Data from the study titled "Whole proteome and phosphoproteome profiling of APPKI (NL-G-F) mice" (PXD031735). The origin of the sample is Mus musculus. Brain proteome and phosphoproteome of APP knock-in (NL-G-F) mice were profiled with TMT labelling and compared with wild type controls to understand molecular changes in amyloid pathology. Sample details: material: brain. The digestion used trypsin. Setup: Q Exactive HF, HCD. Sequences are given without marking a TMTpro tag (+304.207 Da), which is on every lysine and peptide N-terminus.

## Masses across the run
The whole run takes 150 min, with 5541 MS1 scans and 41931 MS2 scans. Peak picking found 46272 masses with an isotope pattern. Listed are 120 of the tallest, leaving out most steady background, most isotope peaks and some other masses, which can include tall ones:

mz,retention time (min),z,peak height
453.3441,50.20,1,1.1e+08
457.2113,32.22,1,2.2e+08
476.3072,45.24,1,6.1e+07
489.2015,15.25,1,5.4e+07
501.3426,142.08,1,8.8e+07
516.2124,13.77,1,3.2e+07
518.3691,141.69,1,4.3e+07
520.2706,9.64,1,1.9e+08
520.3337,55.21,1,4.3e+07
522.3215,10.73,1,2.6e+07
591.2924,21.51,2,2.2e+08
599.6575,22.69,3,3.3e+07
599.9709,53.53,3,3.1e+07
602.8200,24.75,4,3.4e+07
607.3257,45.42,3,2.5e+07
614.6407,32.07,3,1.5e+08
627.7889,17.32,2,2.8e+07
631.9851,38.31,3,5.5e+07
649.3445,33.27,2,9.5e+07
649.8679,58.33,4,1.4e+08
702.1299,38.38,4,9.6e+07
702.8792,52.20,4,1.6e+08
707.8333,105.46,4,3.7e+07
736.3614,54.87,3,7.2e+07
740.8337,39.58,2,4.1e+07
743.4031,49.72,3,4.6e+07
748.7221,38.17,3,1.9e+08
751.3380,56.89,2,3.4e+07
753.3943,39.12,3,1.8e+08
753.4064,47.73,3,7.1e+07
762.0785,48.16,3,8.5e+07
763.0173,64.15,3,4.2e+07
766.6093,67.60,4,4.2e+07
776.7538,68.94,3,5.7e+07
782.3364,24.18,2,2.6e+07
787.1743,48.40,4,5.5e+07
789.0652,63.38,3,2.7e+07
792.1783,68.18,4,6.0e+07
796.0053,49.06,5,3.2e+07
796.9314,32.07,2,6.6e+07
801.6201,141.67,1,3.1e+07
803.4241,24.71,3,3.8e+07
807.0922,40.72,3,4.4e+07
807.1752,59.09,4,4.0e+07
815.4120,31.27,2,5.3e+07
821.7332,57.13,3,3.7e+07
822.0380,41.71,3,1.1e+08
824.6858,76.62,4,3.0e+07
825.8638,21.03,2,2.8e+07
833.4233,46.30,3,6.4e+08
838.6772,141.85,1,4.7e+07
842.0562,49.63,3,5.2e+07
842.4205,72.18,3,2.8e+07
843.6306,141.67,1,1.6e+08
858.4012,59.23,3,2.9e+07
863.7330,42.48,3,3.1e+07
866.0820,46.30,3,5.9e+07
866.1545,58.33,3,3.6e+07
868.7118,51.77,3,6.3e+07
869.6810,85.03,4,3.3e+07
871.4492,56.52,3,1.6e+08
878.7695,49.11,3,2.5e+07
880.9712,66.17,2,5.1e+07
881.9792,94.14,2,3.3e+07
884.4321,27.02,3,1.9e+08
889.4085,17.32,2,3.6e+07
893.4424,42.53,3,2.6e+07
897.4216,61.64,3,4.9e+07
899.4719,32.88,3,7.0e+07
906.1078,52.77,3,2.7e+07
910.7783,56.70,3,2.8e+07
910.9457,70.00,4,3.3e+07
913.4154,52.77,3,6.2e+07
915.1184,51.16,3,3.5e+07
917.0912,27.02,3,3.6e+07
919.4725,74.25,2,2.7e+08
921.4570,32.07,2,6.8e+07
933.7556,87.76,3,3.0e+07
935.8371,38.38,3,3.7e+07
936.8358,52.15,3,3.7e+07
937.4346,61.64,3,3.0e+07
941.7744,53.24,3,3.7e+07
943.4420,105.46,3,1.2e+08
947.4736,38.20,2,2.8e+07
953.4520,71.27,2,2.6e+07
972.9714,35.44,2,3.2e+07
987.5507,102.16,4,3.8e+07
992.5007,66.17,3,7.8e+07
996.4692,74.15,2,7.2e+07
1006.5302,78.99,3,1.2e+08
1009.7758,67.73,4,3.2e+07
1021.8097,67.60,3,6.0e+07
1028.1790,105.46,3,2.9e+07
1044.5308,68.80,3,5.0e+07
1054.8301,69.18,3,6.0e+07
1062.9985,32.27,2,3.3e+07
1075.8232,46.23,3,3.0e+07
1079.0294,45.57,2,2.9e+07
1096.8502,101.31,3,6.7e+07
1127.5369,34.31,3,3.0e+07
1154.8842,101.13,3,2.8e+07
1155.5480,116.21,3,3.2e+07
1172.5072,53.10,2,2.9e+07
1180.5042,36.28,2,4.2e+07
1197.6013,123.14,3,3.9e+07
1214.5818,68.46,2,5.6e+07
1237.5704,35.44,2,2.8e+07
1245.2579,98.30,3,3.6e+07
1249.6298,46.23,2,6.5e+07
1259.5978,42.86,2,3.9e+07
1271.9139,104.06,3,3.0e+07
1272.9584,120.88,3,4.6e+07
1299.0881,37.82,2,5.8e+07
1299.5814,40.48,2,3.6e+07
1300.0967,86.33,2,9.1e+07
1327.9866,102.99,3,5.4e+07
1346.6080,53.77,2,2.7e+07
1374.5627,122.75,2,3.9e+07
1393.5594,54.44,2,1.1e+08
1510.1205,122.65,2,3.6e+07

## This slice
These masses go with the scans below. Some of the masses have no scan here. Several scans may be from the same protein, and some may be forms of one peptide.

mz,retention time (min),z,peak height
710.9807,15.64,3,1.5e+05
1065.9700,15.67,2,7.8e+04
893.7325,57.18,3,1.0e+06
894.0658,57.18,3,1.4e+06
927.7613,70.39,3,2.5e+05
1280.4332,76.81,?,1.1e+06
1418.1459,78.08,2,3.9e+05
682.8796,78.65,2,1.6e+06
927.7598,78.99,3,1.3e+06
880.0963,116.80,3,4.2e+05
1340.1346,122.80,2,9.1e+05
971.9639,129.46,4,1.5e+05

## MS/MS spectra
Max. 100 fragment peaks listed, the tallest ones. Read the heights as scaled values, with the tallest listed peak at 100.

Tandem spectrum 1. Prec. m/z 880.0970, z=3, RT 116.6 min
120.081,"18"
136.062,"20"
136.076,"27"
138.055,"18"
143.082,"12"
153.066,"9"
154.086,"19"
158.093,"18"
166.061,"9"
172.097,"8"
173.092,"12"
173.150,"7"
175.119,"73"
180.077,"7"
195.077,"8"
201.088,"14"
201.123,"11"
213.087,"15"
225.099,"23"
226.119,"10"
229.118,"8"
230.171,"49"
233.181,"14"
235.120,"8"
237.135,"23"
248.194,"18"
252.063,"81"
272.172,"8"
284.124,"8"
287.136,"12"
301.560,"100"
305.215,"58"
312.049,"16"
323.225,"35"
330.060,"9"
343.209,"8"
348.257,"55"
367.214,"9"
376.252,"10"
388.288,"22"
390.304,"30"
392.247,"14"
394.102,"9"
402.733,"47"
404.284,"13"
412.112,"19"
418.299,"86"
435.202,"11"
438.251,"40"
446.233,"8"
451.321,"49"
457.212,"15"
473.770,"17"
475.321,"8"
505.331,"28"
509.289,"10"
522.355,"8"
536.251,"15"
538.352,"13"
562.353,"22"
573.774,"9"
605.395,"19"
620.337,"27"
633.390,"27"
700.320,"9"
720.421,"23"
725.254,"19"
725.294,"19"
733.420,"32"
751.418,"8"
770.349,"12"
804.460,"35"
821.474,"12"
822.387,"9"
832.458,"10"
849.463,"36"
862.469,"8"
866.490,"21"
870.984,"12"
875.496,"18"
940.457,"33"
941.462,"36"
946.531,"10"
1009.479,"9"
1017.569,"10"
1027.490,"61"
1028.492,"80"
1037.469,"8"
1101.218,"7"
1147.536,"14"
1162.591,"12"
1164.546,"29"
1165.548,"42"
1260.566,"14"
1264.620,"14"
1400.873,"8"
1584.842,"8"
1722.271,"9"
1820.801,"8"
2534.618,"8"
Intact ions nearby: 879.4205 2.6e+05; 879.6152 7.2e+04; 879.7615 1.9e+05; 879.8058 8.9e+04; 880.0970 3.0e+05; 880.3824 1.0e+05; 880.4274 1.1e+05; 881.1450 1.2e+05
Fragment ions:
* 175.119 = y(1)
* 305.215 = intact tag
* 804.460 = b(5)
* 733.420 = b(4)
* 120.081 = Imm-F
* 875.496 = b(6)
* 158.093 = y(1)-NH3
* 272.172 = y(2)
Best candidate: TQQAAAPQQAAAPEPTS(ph)AFNPR at M+2 - very weak, 20%; or TQQAAAPQQAAAPEPT(ph)SAFNPR at M+2 - very weak, 15%; or TQQAAAPQQ(deam)AAAPEPT(ph)SAFNPR at M+1 - very weak, 5%; or TQQAAAPQ(deam)QAAAPEPT(ph)SAFNPR at M+1 - very weak, 5%
Source protein: E3 ubiquitin-protein ligase RNF213 (Rnf213, E9Q555), if the peptide is right

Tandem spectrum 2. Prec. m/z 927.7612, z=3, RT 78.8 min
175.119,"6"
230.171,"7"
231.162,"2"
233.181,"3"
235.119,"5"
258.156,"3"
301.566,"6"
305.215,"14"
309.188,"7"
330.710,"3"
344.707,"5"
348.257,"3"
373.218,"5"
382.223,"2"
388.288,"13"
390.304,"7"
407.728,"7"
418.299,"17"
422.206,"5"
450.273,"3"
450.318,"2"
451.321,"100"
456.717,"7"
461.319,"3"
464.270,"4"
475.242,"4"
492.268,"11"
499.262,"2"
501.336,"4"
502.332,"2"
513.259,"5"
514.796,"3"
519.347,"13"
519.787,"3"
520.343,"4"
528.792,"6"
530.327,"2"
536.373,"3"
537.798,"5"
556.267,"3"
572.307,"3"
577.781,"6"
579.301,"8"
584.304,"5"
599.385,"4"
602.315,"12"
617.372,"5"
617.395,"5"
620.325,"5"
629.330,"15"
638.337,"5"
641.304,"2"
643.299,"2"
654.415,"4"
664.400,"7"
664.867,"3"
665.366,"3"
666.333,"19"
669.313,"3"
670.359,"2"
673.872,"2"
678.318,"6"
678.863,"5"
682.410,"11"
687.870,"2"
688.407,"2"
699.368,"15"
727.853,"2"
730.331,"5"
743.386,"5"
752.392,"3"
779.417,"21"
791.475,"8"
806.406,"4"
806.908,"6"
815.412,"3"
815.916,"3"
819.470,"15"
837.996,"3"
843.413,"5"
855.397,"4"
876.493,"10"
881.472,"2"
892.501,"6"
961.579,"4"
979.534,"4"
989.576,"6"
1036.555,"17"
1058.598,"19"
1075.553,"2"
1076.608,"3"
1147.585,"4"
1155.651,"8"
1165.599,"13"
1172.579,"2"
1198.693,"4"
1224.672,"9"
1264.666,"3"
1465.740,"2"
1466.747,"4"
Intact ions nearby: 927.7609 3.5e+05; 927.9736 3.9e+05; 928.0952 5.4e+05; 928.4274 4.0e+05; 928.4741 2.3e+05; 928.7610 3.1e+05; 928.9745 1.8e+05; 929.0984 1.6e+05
Fragment ions:
* 779.417 = y(7)-CH4SO
* 666.333 = y(6)-CH4SO
* 1036.555 = y(10)-CH4SO
* 305.215 = intact tag
* 1165.599 = y(11)-CH4SO
* 492.268 = y(4)-CH4SO
* 579.301 = y(5)-CH4SO
* 309.188 = b(3)-H3PO4²⁺
* 456.717 = b(6)-H3PO4²⁺
* 175.119 = y(1)
* 678.318 = b(10)-H3PO4²⁺
* 577.781 = b(8)-H3PO4²⁺
* 892.501 = y(8)-CH4SO
* 344.707 = b(4)-H3PO4²⁺
* 422.206 = b(5)²⁺
* 373.218 = b(5)-H3PO4²⁺
* 843.413 = b(5)
* 730.331 = y(6)
* 617.372 = b(3)-H3PO4
* 513.259 = b(7)-H3PO4²⁺
* 979.534 = y(9)-CH4SO
* 556.267 = y(4)
* 461.319 = b(1)
* 258.156 = y(2)-CH4SO
* 815.412 = a(5)
* 1264.666 = y(12)-CH4SO
* 727.853 = b(11)-H3PO4²⁺
* 688.407 = b(4)-H3PO4
* 1465.740 = y(14)-CH4SO
* 643.299 = y(5)
* 231.162 = b(1)²⁺
Best candidate: RSS(ph)AGS(ph)LESNVEGSIISSPHM(ox)R - weak, 45%; or RS(ph)SAGS(ph)LESNVEGSIISSPHM(ox)R - very weak, 30%; or RSS(ph)AGSLESNVEGS(ph)IISSPHM(ox)R - very weak, 5%
Source protein: IQ motif and Sec7 domain 1 (Iqsec1, E9PUA3)

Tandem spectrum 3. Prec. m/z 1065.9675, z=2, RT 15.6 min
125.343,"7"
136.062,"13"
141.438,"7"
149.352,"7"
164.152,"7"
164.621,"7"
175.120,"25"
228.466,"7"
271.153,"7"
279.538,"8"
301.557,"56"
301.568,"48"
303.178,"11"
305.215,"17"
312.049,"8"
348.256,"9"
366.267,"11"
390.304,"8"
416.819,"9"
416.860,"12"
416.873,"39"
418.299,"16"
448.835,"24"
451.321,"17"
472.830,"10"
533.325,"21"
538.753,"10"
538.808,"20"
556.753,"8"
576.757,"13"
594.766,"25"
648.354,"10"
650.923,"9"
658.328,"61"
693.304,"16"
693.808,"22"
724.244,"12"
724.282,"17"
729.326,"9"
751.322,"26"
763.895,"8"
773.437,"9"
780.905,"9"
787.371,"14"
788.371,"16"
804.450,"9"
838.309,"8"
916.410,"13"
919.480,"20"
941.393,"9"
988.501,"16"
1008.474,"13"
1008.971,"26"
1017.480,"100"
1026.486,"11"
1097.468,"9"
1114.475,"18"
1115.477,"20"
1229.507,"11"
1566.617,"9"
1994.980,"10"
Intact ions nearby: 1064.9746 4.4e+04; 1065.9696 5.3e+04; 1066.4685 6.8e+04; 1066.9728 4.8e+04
Fragment ions:
* 658.328 = y(6)
* 175.120 = y(1)
* 693.808 = y(12)-H3PO4²⁺ isotope
* 533.325 = b(2)
* 919.480 = b(5)
* 1115.477 = y(10)-H3PO4 isotope
* 1114.475 = y(10)-H3PO4
* 305.215 = intact tag
* 418.299 = b(1)
* 693.304 = y(12)-H3PO4²⁺
* 988.501 = b(6)-H3PO4
* 787.371 = y(7)
* 916.410 = y(8)
* 1229.507 = y(11)-H3PO4
* 303.178 = y(2)
* 648.354 = b(3)
* 804.450 = b(4)
* 390.304 = a(1)
Best candidate: IDDRDS(ph)EEEGPSNQR - very strong, 99%
Source protein: ATP-dependent RNA helicase DDX54 (Ddx54, Q8K4L0)

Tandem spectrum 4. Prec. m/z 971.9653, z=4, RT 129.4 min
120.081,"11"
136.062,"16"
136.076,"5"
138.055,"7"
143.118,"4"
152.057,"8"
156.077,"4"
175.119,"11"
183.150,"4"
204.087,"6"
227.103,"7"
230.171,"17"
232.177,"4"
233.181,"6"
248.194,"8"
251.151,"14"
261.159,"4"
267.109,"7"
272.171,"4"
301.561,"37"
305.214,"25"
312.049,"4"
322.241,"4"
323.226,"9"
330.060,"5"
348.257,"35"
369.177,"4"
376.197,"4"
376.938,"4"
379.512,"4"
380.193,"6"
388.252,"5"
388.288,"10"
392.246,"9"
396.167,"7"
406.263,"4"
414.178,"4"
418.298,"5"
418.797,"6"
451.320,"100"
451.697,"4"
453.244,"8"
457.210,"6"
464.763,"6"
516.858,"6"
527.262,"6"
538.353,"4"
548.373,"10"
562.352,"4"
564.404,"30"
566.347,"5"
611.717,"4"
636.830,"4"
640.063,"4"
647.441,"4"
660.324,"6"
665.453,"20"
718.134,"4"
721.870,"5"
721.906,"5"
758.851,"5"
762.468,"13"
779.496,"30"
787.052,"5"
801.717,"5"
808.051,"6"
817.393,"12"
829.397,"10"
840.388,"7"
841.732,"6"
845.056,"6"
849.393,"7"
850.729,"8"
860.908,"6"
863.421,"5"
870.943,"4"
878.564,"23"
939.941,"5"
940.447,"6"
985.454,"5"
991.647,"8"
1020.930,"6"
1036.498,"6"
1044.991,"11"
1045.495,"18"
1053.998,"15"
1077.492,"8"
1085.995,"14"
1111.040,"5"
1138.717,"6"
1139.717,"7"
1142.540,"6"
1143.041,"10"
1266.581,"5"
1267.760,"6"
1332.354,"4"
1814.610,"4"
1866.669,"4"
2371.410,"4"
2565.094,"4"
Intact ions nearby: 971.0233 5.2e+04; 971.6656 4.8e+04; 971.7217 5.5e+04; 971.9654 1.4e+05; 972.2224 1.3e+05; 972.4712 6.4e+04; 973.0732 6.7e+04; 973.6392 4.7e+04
Fragment ions:
* 451.320 = y(1)
* 564.404 = y(2)
* 779.496 = y(4)
* 305.214 = intact tag
* 878.564 = y(5)
* 665.453 = y(3)
* 762.468 = y(4)-NH3
* 120.081 = Imm-F
* 991.647 = y(6)
* 453.244 = b(5)-H3PO4²⁺
* 1139.717 = y(7) isotope
* 396.167 = internal HEF-H2O
* 380.193 = internal LHE
* 1138.717 = y(7)
* 527.262 = internal LHEF
* 1020.930 = b(15)-H3PO4²⁺
* 1267.760 = y(8)
* 136.076 = Imm-Y
* 985.454 = b(5)-H2O
* 414.178 = internal HEF
* 647.441 = y(3)-H2O
Best candidate: M(ox)LS(ph)RDSS(ph)QEYTDSTGIDLHEFLVNTLK at M+1 - very weak, 15%; or M(ox)LS(ph)RDSSQEYTDS(ph)TGIDLHEFLVNTLK at M+1 - very weak, 15%; or M(ox)LS(ph)RDS(ph)SQEYTDSTGIDLHEFLVNTLK at M+1 - very weak, 15%; or M(ox)LS(ph)RDSSQEYT(ph)DSTGIDLHEFLVNTLK at M+1 - very weak, 10%
Source protein: R3H domain-containing protein 2 (R3hdm2, Q80TM6), if the peptide is right

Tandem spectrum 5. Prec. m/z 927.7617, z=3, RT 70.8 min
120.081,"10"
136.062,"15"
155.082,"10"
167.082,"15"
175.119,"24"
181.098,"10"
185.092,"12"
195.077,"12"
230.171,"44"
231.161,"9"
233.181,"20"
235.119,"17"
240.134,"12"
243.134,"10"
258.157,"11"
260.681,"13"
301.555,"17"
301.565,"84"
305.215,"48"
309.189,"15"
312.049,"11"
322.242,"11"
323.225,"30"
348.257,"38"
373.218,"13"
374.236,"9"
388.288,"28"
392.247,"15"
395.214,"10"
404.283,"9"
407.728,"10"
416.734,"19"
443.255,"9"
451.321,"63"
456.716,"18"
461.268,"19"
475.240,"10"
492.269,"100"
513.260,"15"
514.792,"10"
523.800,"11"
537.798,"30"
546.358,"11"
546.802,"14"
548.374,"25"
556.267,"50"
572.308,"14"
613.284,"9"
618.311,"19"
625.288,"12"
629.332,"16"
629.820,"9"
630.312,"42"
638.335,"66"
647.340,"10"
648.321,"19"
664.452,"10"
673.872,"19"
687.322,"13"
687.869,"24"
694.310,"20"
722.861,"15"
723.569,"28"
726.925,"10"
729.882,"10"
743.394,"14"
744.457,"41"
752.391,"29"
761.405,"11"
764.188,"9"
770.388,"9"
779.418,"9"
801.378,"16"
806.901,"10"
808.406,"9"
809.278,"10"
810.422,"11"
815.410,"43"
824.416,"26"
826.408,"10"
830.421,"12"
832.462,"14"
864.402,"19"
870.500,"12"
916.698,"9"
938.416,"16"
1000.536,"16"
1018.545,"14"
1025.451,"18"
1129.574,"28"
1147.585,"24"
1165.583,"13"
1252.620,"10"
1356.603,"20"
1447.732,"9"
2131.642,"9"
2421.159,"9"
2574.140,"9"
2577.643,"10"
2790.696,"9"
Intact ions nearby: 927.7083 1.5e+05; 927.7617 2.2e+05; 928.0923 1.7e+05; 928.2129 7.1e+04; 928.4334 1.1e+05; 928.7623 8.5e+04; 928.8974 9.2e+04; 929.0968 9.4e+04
Fragment ions:
* 492.269 = y(4)-CH4SO
* 638.335 = b(10)-H3PO4²⁺
* 556.267 = y(4)
* 305.215 = intact tag
* 537.798 = b(8)-H3PO4²⁺
* 752.391 = b(12)-H3PO4²⁺
* 824.416 = b(14)-H3PO4²⁺
* 175.119 = y(1)
* 687.869 = b(11)-H3PO4²⁺
* 1356.603 = b(10)-NH3
* 416.734 = b(6)-H3PO4²⁺
* 864.402 = b(14)-H2O²⁺
* 456.716 = b(6)-H2O²⁺
* 1025.451 = y(19)-NH3²⁺
* 801.378 = b(12)²⁺
* 309.189 = b(3)-H3PO4²⁺
* 513.260 = b(7)-H2O²⁺
* 832.462 = b(6)-H3PO4
* 687.322 = b(10)²⁺
* 373.218 = b(5)-H3PO4²⁺
* 625.288 = y(5)-H3PO4
* 258.157 = y(2)-CH4SO
* 395.214 = y(3)-CH4SO
* 231.161 = b(1)²⁺
Best candidate: RSS(ph)AGSLESNVEGSIISS(ph)PHM(ox)R - weak, 50%; or RS(ph)SAGSLESNVEGSIISS(ph)PHM(ox)R - weak, 40%
Source protein: IQ motif and Sec7 domain 1 (Iqsec1, E9PUA3)

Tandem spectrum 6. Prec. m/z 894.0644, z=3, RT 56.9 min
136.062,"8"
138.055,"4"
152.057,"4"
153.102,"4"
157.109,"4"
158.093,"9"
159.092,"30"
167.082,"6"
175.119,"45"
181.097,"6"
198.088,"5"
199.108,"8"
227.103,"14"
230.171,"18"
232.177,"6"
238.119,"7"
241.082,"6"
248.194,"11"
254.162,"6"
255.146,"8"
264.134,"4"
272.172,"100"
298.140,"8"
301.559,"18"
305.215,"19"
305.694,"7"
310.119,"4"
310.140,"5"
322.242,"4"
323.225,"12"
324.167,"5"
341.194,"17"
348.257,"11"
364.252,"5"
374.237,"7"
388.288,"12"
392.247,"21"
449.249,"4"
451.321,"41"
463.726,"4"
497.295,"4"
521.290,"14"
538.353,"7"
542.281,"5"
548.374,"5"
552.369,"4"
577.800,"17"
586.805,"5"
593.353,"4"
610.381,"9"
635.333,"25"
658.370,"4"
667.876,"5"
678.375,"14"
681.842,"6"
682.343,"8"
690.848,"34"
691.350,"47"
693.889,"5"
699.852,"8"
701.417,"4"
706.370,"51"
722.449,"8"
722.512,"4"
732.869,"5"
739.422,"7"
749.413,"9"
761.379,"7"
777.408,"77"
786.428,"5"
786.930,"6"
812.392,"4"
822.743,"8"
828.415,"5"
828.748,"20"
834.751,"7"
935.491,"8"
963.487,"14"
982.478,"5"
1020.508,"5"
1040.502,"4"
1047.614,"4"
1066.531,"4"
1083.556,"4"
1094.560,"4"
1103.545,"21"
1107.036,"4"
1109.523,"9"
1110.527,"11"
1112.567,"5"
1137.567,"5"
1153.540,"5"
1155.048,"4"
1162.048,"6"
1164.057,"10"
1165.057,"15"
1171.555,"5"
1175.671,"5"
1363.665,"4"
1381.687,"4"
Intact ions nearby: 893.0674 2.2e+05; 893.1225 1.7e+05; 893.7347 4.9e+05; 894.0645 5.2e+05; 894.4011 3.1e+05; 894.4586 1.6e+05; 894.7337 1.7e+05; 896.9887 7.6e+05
Fragment ions:
* 272.172 = y(2)
* 777.408 = b(6)
* 706.370 = b(5)
* 691.350 = y(12)-H3PO4²⁺ isotope
* 175.119 = y(1)
* 690.848 = y(12)-H3PO4²⁺
* 159.092 = Imm-W
* 635.333 = b(4)
* 392.247 = b(1)
* 1103.545 = b(9)-H3PO4
* 305.215 = intact tag
* 341.194 = y(3)-H3PO4
* 577.800 = y(10)-H3PO4²⁺
* 227.103 = internal PE
* 678.375 = a(5)
* 963.487 = b(7)
* 521.290 = b(2)
* 610.381 = y(5)-H3PO4
* 158.093 = y(1)-NH3
* 749.413 = a(6)
* 255.146 = y(2)-NH3
* 935.491 = a(7)
* 199.108 = internal PE-CO
* 298.140 = y(4)²⁺
* 305.694 = y(5)-H3PO4²⁺
* 739.422 = y(6)-H3PO4
* 254.162 = y(2)-H2O
* 364.252 = a(1)
* 1020.508 = b(8)
* 542.281 = y(9)-H3PO4²⁺
* 157.109 = y(1)-H2O
* 497.295 = y(4)-H3PO4
* 1083.556 = y(9)-H3PO4
Best candidate: SEGGAAWGT(ph)PEASQEELRS(ph)PR at M+1 - very strong, 99%
Source protein: Striated muscle-specific serine/threonine-protein kinase (Speg, Q62407)

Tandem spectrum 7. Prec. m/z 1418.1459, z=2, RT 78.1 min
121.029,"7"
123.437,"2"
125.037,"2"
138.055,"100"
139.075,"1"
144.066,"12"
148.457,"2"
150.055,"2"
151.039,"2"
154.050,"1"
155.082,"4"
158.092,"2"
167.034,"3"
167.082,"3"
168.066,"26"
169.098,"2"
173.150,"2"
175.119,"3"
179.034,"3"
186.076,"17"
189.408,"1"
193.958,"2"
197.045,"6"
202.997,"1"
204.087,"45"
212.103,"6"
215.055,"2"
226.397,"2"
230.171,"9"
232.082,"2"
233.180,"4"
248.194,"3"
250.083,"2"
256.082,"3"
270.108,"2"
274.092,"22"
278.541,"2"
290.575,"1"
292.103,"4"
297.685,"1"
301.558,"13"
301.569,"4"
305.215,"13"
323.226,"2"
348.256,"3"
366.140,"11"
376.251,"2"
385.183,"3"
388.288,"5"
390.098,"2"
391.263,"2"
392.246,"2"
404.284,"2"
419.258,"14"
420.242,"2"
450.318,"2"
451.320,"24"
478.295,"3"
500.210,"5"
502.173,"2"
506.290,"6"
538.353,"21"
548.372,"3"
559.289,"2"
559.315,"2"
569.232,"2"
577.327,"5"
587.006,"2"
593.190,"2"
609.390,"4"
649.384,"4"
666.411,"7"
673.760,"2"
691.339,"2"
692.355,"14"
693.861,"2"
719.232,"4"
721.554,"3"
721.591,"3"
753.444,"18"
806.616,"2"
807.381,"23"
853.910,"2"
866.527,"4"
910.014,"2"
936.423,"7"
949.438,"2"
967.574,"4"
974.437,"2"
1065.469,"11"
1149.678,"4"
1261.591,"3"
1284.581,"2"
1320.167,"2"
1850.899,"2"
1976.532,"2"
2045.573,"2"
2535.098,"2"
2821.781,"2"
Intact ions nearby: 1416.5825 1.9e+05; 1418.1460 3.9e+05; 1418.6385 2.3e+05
Fragment ions:
* 451.320 = y(1)
* 807.381 = b(5)
* 538.353 = y(2)
* 753.444 = y(4)
* 692.355 = b(4)
* 419.258 = b(1)
* 305.215 = intact tag
* 1065.469 = b(7)
* 936.423 = b(6)
* 666.411 = y(3)
* 506.290 = b(2)
* 577.327 = b(3)
* 866.527 = y(5)
* 967.574 = y(6)
* 649.384 = y(3)-NH3
* 1149.678 = y(8)-H3PO4
* 1261.591 = b(9)-H3PO4
* 478.295 = a(2)
* 559.315 = b(3)-H2O
* 391.263 = a(1)
Best candidate: NSADDEELT(ph)NDS(ph)LTLSQSK - very strong, 98%
Source protein: PHD finger protein 14 (Phf14, Q9D4H9)

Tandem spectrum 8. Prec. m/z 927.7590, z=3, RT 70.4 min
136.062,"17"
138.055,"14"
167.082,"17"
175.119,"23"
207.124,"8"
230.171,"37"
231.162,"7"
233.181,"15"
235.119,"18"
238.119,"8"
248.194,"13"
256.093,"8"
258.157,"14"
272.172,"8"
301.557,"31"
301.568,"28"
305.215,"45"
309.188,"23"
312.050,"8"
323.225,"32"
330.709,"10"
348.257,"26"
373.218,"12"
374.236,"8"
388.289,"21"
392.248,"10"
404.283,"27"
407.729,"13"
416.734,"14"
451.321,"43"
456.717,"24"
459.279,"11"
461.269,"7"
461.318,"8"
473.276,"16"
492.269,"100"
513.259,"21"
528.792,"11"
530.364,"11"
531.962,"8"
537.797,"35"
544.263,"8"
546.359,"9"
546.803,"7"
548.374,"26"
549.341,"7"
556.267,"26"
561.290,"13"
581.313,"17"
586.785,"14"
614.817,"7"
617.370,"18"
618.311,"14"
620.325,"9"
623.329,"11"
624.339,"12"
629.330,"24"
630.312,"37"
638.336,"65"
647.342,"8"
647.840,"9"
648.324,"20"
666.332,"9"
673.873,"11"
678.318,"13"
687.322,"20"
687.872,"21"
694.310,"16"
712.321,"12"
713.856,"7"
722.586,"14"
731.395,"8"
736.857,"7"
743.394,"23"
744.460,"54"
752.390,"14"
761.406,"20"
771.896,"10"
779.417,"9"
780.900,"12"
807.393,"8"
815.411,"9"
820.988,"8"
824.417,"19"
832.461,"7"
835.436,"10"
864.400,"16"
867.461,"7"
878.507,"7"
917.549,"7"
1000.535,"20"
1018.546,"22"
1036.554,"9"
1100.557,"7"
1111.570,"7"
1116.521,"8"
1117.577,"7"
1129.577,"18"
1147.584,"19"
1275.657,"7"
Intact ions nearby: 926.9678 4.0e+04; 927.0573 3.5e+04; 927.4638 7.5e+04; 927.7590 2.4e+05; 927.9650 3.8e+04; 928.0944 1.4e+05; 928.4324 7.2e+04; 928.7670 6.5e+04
Fragment ions:
* 492.269 = y(4)-CH4SO
* 638.336 = b(10)-H3PO4²⁺
* 305.215 = intact tag
* 630.312 = b(9)²⁺
* 537.797 = b(8)-H3PO4²⁺
* 556.267 = y(4)
* 456.717 = b(6)-H2O²⁺
* 175.119 = y(1)
* 309.188 = b(3)-H3PO4²⁺
* 687.872 = b(11)-H3PO4²⁺
* 513.259 = b(7)-H2O²⁺
* 687.322 = b(10)²⁺
* 824.417 = b(14)-H3PO4²⁺
* 617.370 = b(3)-H3PO4
* 581.313 = b(9)-H3PO4²⁺
* 864.400 = b(14)-H2O²⁺
* 473.276 = b(7)-H3PO4²⁺
* 416.734 = b(6)-H3PO4²⁺
* 586.785 = b(8)²⁺
* 258.157 = y(2)-CH4SO
* 752.390 = b(12)-H3PO4²⁺
* 678.318 = b(10)-H2O²⁺
* 373.218 = b(5)-H3PO4²⁺
* 712.321 = y(6)-H3PO4
* 780.900 = b(13)-H3PO4²⁺
* 461.318 = b(1)
* 1116.521 = y(10)-CH4SO
* 1275.657 = b(10)-H3PO4
* 832.461 = b(6)-H3PO4
* 231.162 = b(1)²⁺
* 736.857 = b(11)²⁺
Best candidate: RSS(ph)AGSLESNVEGSIISS(ph)PHM(ox)R - weak, 45%; or RS(ph)SAGSLESNVEGSIISS(ph)PHM(ox)R - very weak, 15%; or RSS(ph)AGSLESNVEGSIIS(ph)SPHM(ox)R - very weak, 15%; or RSS(ph)AGSLESNVEGS(ph)IISSPHM(ox)R - very weak, 10%
Source protein: IQ motif and Sec7 domain 1 (Iqsec1, E9PUA3)

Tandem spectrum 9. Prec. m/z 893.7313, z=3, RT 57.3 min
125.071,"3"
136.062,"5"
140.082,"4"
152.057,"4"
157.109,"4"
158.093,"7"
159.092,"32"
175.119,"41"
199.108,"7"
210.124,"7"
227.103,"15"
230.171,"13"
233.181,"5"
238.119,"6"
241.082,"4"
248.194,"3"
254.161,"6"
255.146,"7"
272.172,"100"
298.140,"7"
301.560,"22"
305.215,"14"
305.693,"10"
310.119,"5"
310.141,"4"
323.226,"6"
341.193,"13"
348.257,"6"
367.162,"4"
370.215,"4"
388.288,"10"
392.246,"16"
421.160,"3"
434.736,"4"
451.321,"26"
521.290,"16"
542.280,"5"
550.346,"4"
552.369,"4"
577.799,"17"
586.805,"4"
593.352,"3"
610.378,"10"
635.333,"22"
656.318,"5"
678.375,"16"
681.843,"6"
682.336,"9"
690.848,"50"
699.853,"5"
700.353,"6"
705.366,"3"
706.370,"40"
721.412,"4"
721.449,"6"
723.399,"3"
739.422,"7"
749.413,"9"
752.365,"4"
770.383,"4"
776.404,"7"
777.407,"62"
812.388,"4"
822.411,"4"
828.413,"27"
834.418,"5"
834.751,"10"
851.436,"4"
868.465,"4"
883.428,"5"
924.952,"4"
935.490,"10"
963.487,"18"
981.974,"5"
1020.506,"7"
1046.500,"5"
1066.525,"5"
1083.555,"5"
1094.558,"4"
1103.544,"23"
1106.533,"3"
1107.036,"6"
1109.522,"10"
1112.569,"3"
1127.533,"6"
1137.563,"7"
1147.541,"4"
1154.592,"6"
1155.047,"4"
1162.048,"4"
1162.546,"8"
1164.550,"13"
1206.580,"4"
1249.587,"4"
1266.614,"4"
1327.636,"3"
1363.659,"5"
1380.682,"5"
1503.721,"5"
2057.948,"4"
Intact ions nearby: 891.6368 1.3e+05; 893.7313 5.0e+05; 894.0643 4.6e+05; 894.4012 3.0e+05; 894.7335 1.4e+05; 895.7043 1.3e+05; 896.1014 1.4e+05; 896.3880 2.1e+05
Fragment ions:
* 272.172 = y(2)
* 777.407 = b(6)
* 690.848 = y(12)-H3PO4²⁺
* 175.119 = y(1)
* 706.370 = b(5)
* 159.092 = Imm-W
* 1103.544 = b(9)-H3PO4
* 635.333 = b(4)
* 963.487 = b(7)
* 577.799 = y(10)-H3PO4²⁺
* 678.375 = a(5)
* 521.290 = b(2)
* 392.246 = b(1)
* 227.103 = internal PE
* 305.215 = intact tag
* 341.193 = y(3)-H3PO4
* 935.490 = a(7)
* 610.378 = y(5)-H3PO4
* 305.693 = y(5)-H3PO4²⁺
* 749.413 = a(6)
* 255.146 = y(2)-NH3
* 199.108 = internal PE-CO
* 739.422 = y(6)-H3PO4
* 298.140 = y(4)²⁺
* 1020.506 = b(8)
* 158.093 = y(1)-NH3
* 254.161 = y(2)-H2O
* 1154.592 = y(10)-H3PO4
* 1380.682 = y(12)-H3PO4
* 1083.555 = y(9)-H3PO4
* 542.280 = y(9)-H3PO4²⁺
* 868.465 = y(7)-H3PO4
* 157.109 = y(1)-H2O
* 434.736 = y(7)-H3PO4²⁺
* 370.215 = y(6)-H3PO4²⁺
* 421.160 = y(3)-H2O
Best candidate: SEGGAAWGT(ph)PEASQEELRS(ph)PR - very strong, 99%
Source protein: Striated muscle-specific serine/threonine-protein kinase (Speg, Q62407)

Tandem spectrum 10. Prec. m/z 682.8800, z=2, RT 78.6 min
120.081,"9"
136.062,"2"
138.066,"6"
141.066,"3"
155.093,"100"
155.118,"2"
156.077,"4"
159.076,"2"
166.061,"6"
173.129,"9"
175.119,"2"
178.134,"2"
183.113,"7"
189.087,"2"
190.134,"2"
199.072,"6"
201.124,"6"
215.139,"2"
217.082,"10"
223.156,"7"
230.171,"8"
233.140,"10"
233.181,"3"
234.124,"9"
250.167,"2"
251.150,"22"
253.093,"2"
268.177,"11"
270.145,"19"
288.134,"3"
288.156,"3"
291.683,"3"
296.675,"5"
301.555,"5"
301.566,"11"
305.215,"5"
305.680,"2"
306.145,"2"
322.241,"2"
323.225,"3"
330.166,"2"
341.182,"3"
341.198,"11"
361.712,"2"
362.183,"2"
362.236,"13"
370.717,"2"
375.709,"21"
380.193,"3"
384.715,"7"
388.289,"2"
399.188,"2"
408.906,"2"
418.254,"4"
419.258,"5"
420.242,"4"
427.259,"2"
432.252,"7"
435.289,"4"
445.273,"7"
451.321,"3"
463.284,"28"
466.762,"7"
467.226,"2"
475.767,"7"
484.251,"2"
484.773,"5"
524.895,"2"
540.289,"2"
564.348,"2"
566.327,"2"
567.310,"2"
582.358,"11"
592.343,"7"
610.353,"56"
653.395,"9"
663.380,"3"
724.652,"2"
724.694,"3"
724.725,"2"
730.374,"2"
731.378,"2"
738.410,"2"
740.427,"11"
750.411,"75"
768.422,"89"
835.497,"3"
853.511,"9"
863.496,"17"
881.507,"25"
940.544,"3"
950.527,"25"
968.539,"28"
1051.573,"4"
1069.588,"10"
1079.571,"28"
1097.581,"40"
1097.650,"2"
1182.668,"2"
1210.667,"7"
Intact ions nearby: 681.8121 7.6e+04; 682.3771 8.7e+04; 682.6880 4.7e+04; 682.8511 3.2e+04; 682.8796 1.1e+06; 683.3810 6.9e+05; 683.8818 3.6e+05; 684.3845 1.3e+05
Fragment ions:
* 610.353 = b(3)
* 463.284 = b(2)
* 362.236 = b(1)
* 582.358 = a(3)
* 120.081 = Imm-F
* 592.343 = b(3)-H2O
* 445.273 = b(2)-H2O
* 305.215 = intact tag
* 435.289 = a(2)
* 175.119 = y(1)
Best candidate: GTFPEPSGLR - very weak, 30%
Source protein: Uncharacterized protein (D030018L15Rik, Q3UX00), if the peptide is right

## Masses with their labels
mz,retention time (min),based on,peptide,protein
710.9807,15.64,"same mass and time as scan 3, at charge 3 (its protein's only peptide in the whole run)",IDDRDS(ph)EEEGPSNQR,Ddx54 (rests on one peptide)
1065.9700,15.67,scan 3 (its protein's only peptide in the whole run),IDDRDS(ph)EEEGPSNQR,Ddx54 (rests on one peptide)
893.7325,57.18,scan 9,SEGGAAWGT(ph)PEASQEELRS(ph)PR,Speg
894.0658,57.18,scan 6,SEGGAAWGT(ph)PEASQEELRS(ph)PR at M+1,Speg
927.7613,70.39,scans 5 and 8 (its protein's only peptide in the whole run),RSS(ph)AGSLESNVEGSIISS(ph)PHM(ox)R (site uncertain),Iqsec1 (rests on one peptide)
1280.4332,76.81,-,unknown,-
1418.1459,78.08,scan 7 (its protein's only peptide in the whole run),NSADDEELT(ph)NDS(ph)LTLSQSK,Phf14 (rests on one peptide)
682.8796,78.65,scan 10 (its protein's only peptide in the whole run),GTFPEPSGLR (only a guess),"Uncharacterized protein (Q3UX00), if the peptide is right (rests on one peptide)"
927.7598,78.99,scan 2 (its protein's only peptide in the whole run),RSS(ph)AGS(ph)LESNVEGSIISSPHM(ox)R (site uncertain),Iqsec1 (rests on one peptide)
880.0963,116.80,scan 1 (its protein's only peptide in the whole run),TQQAAAPQQAAAPEPTS(ph)AFNPR at M+2 (only a guess),"Rnf213, if the peptide is right (rests on one peptide)"
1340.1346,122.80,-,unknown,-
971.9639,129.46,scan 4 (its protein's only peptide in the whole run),M(ox)LS(ph)RDSS(ph)QEYTDSTGIDLHEFLVNTLK at M+1 (only a guess),"R3hdm2, if the peptide is right (rests on one peptide)"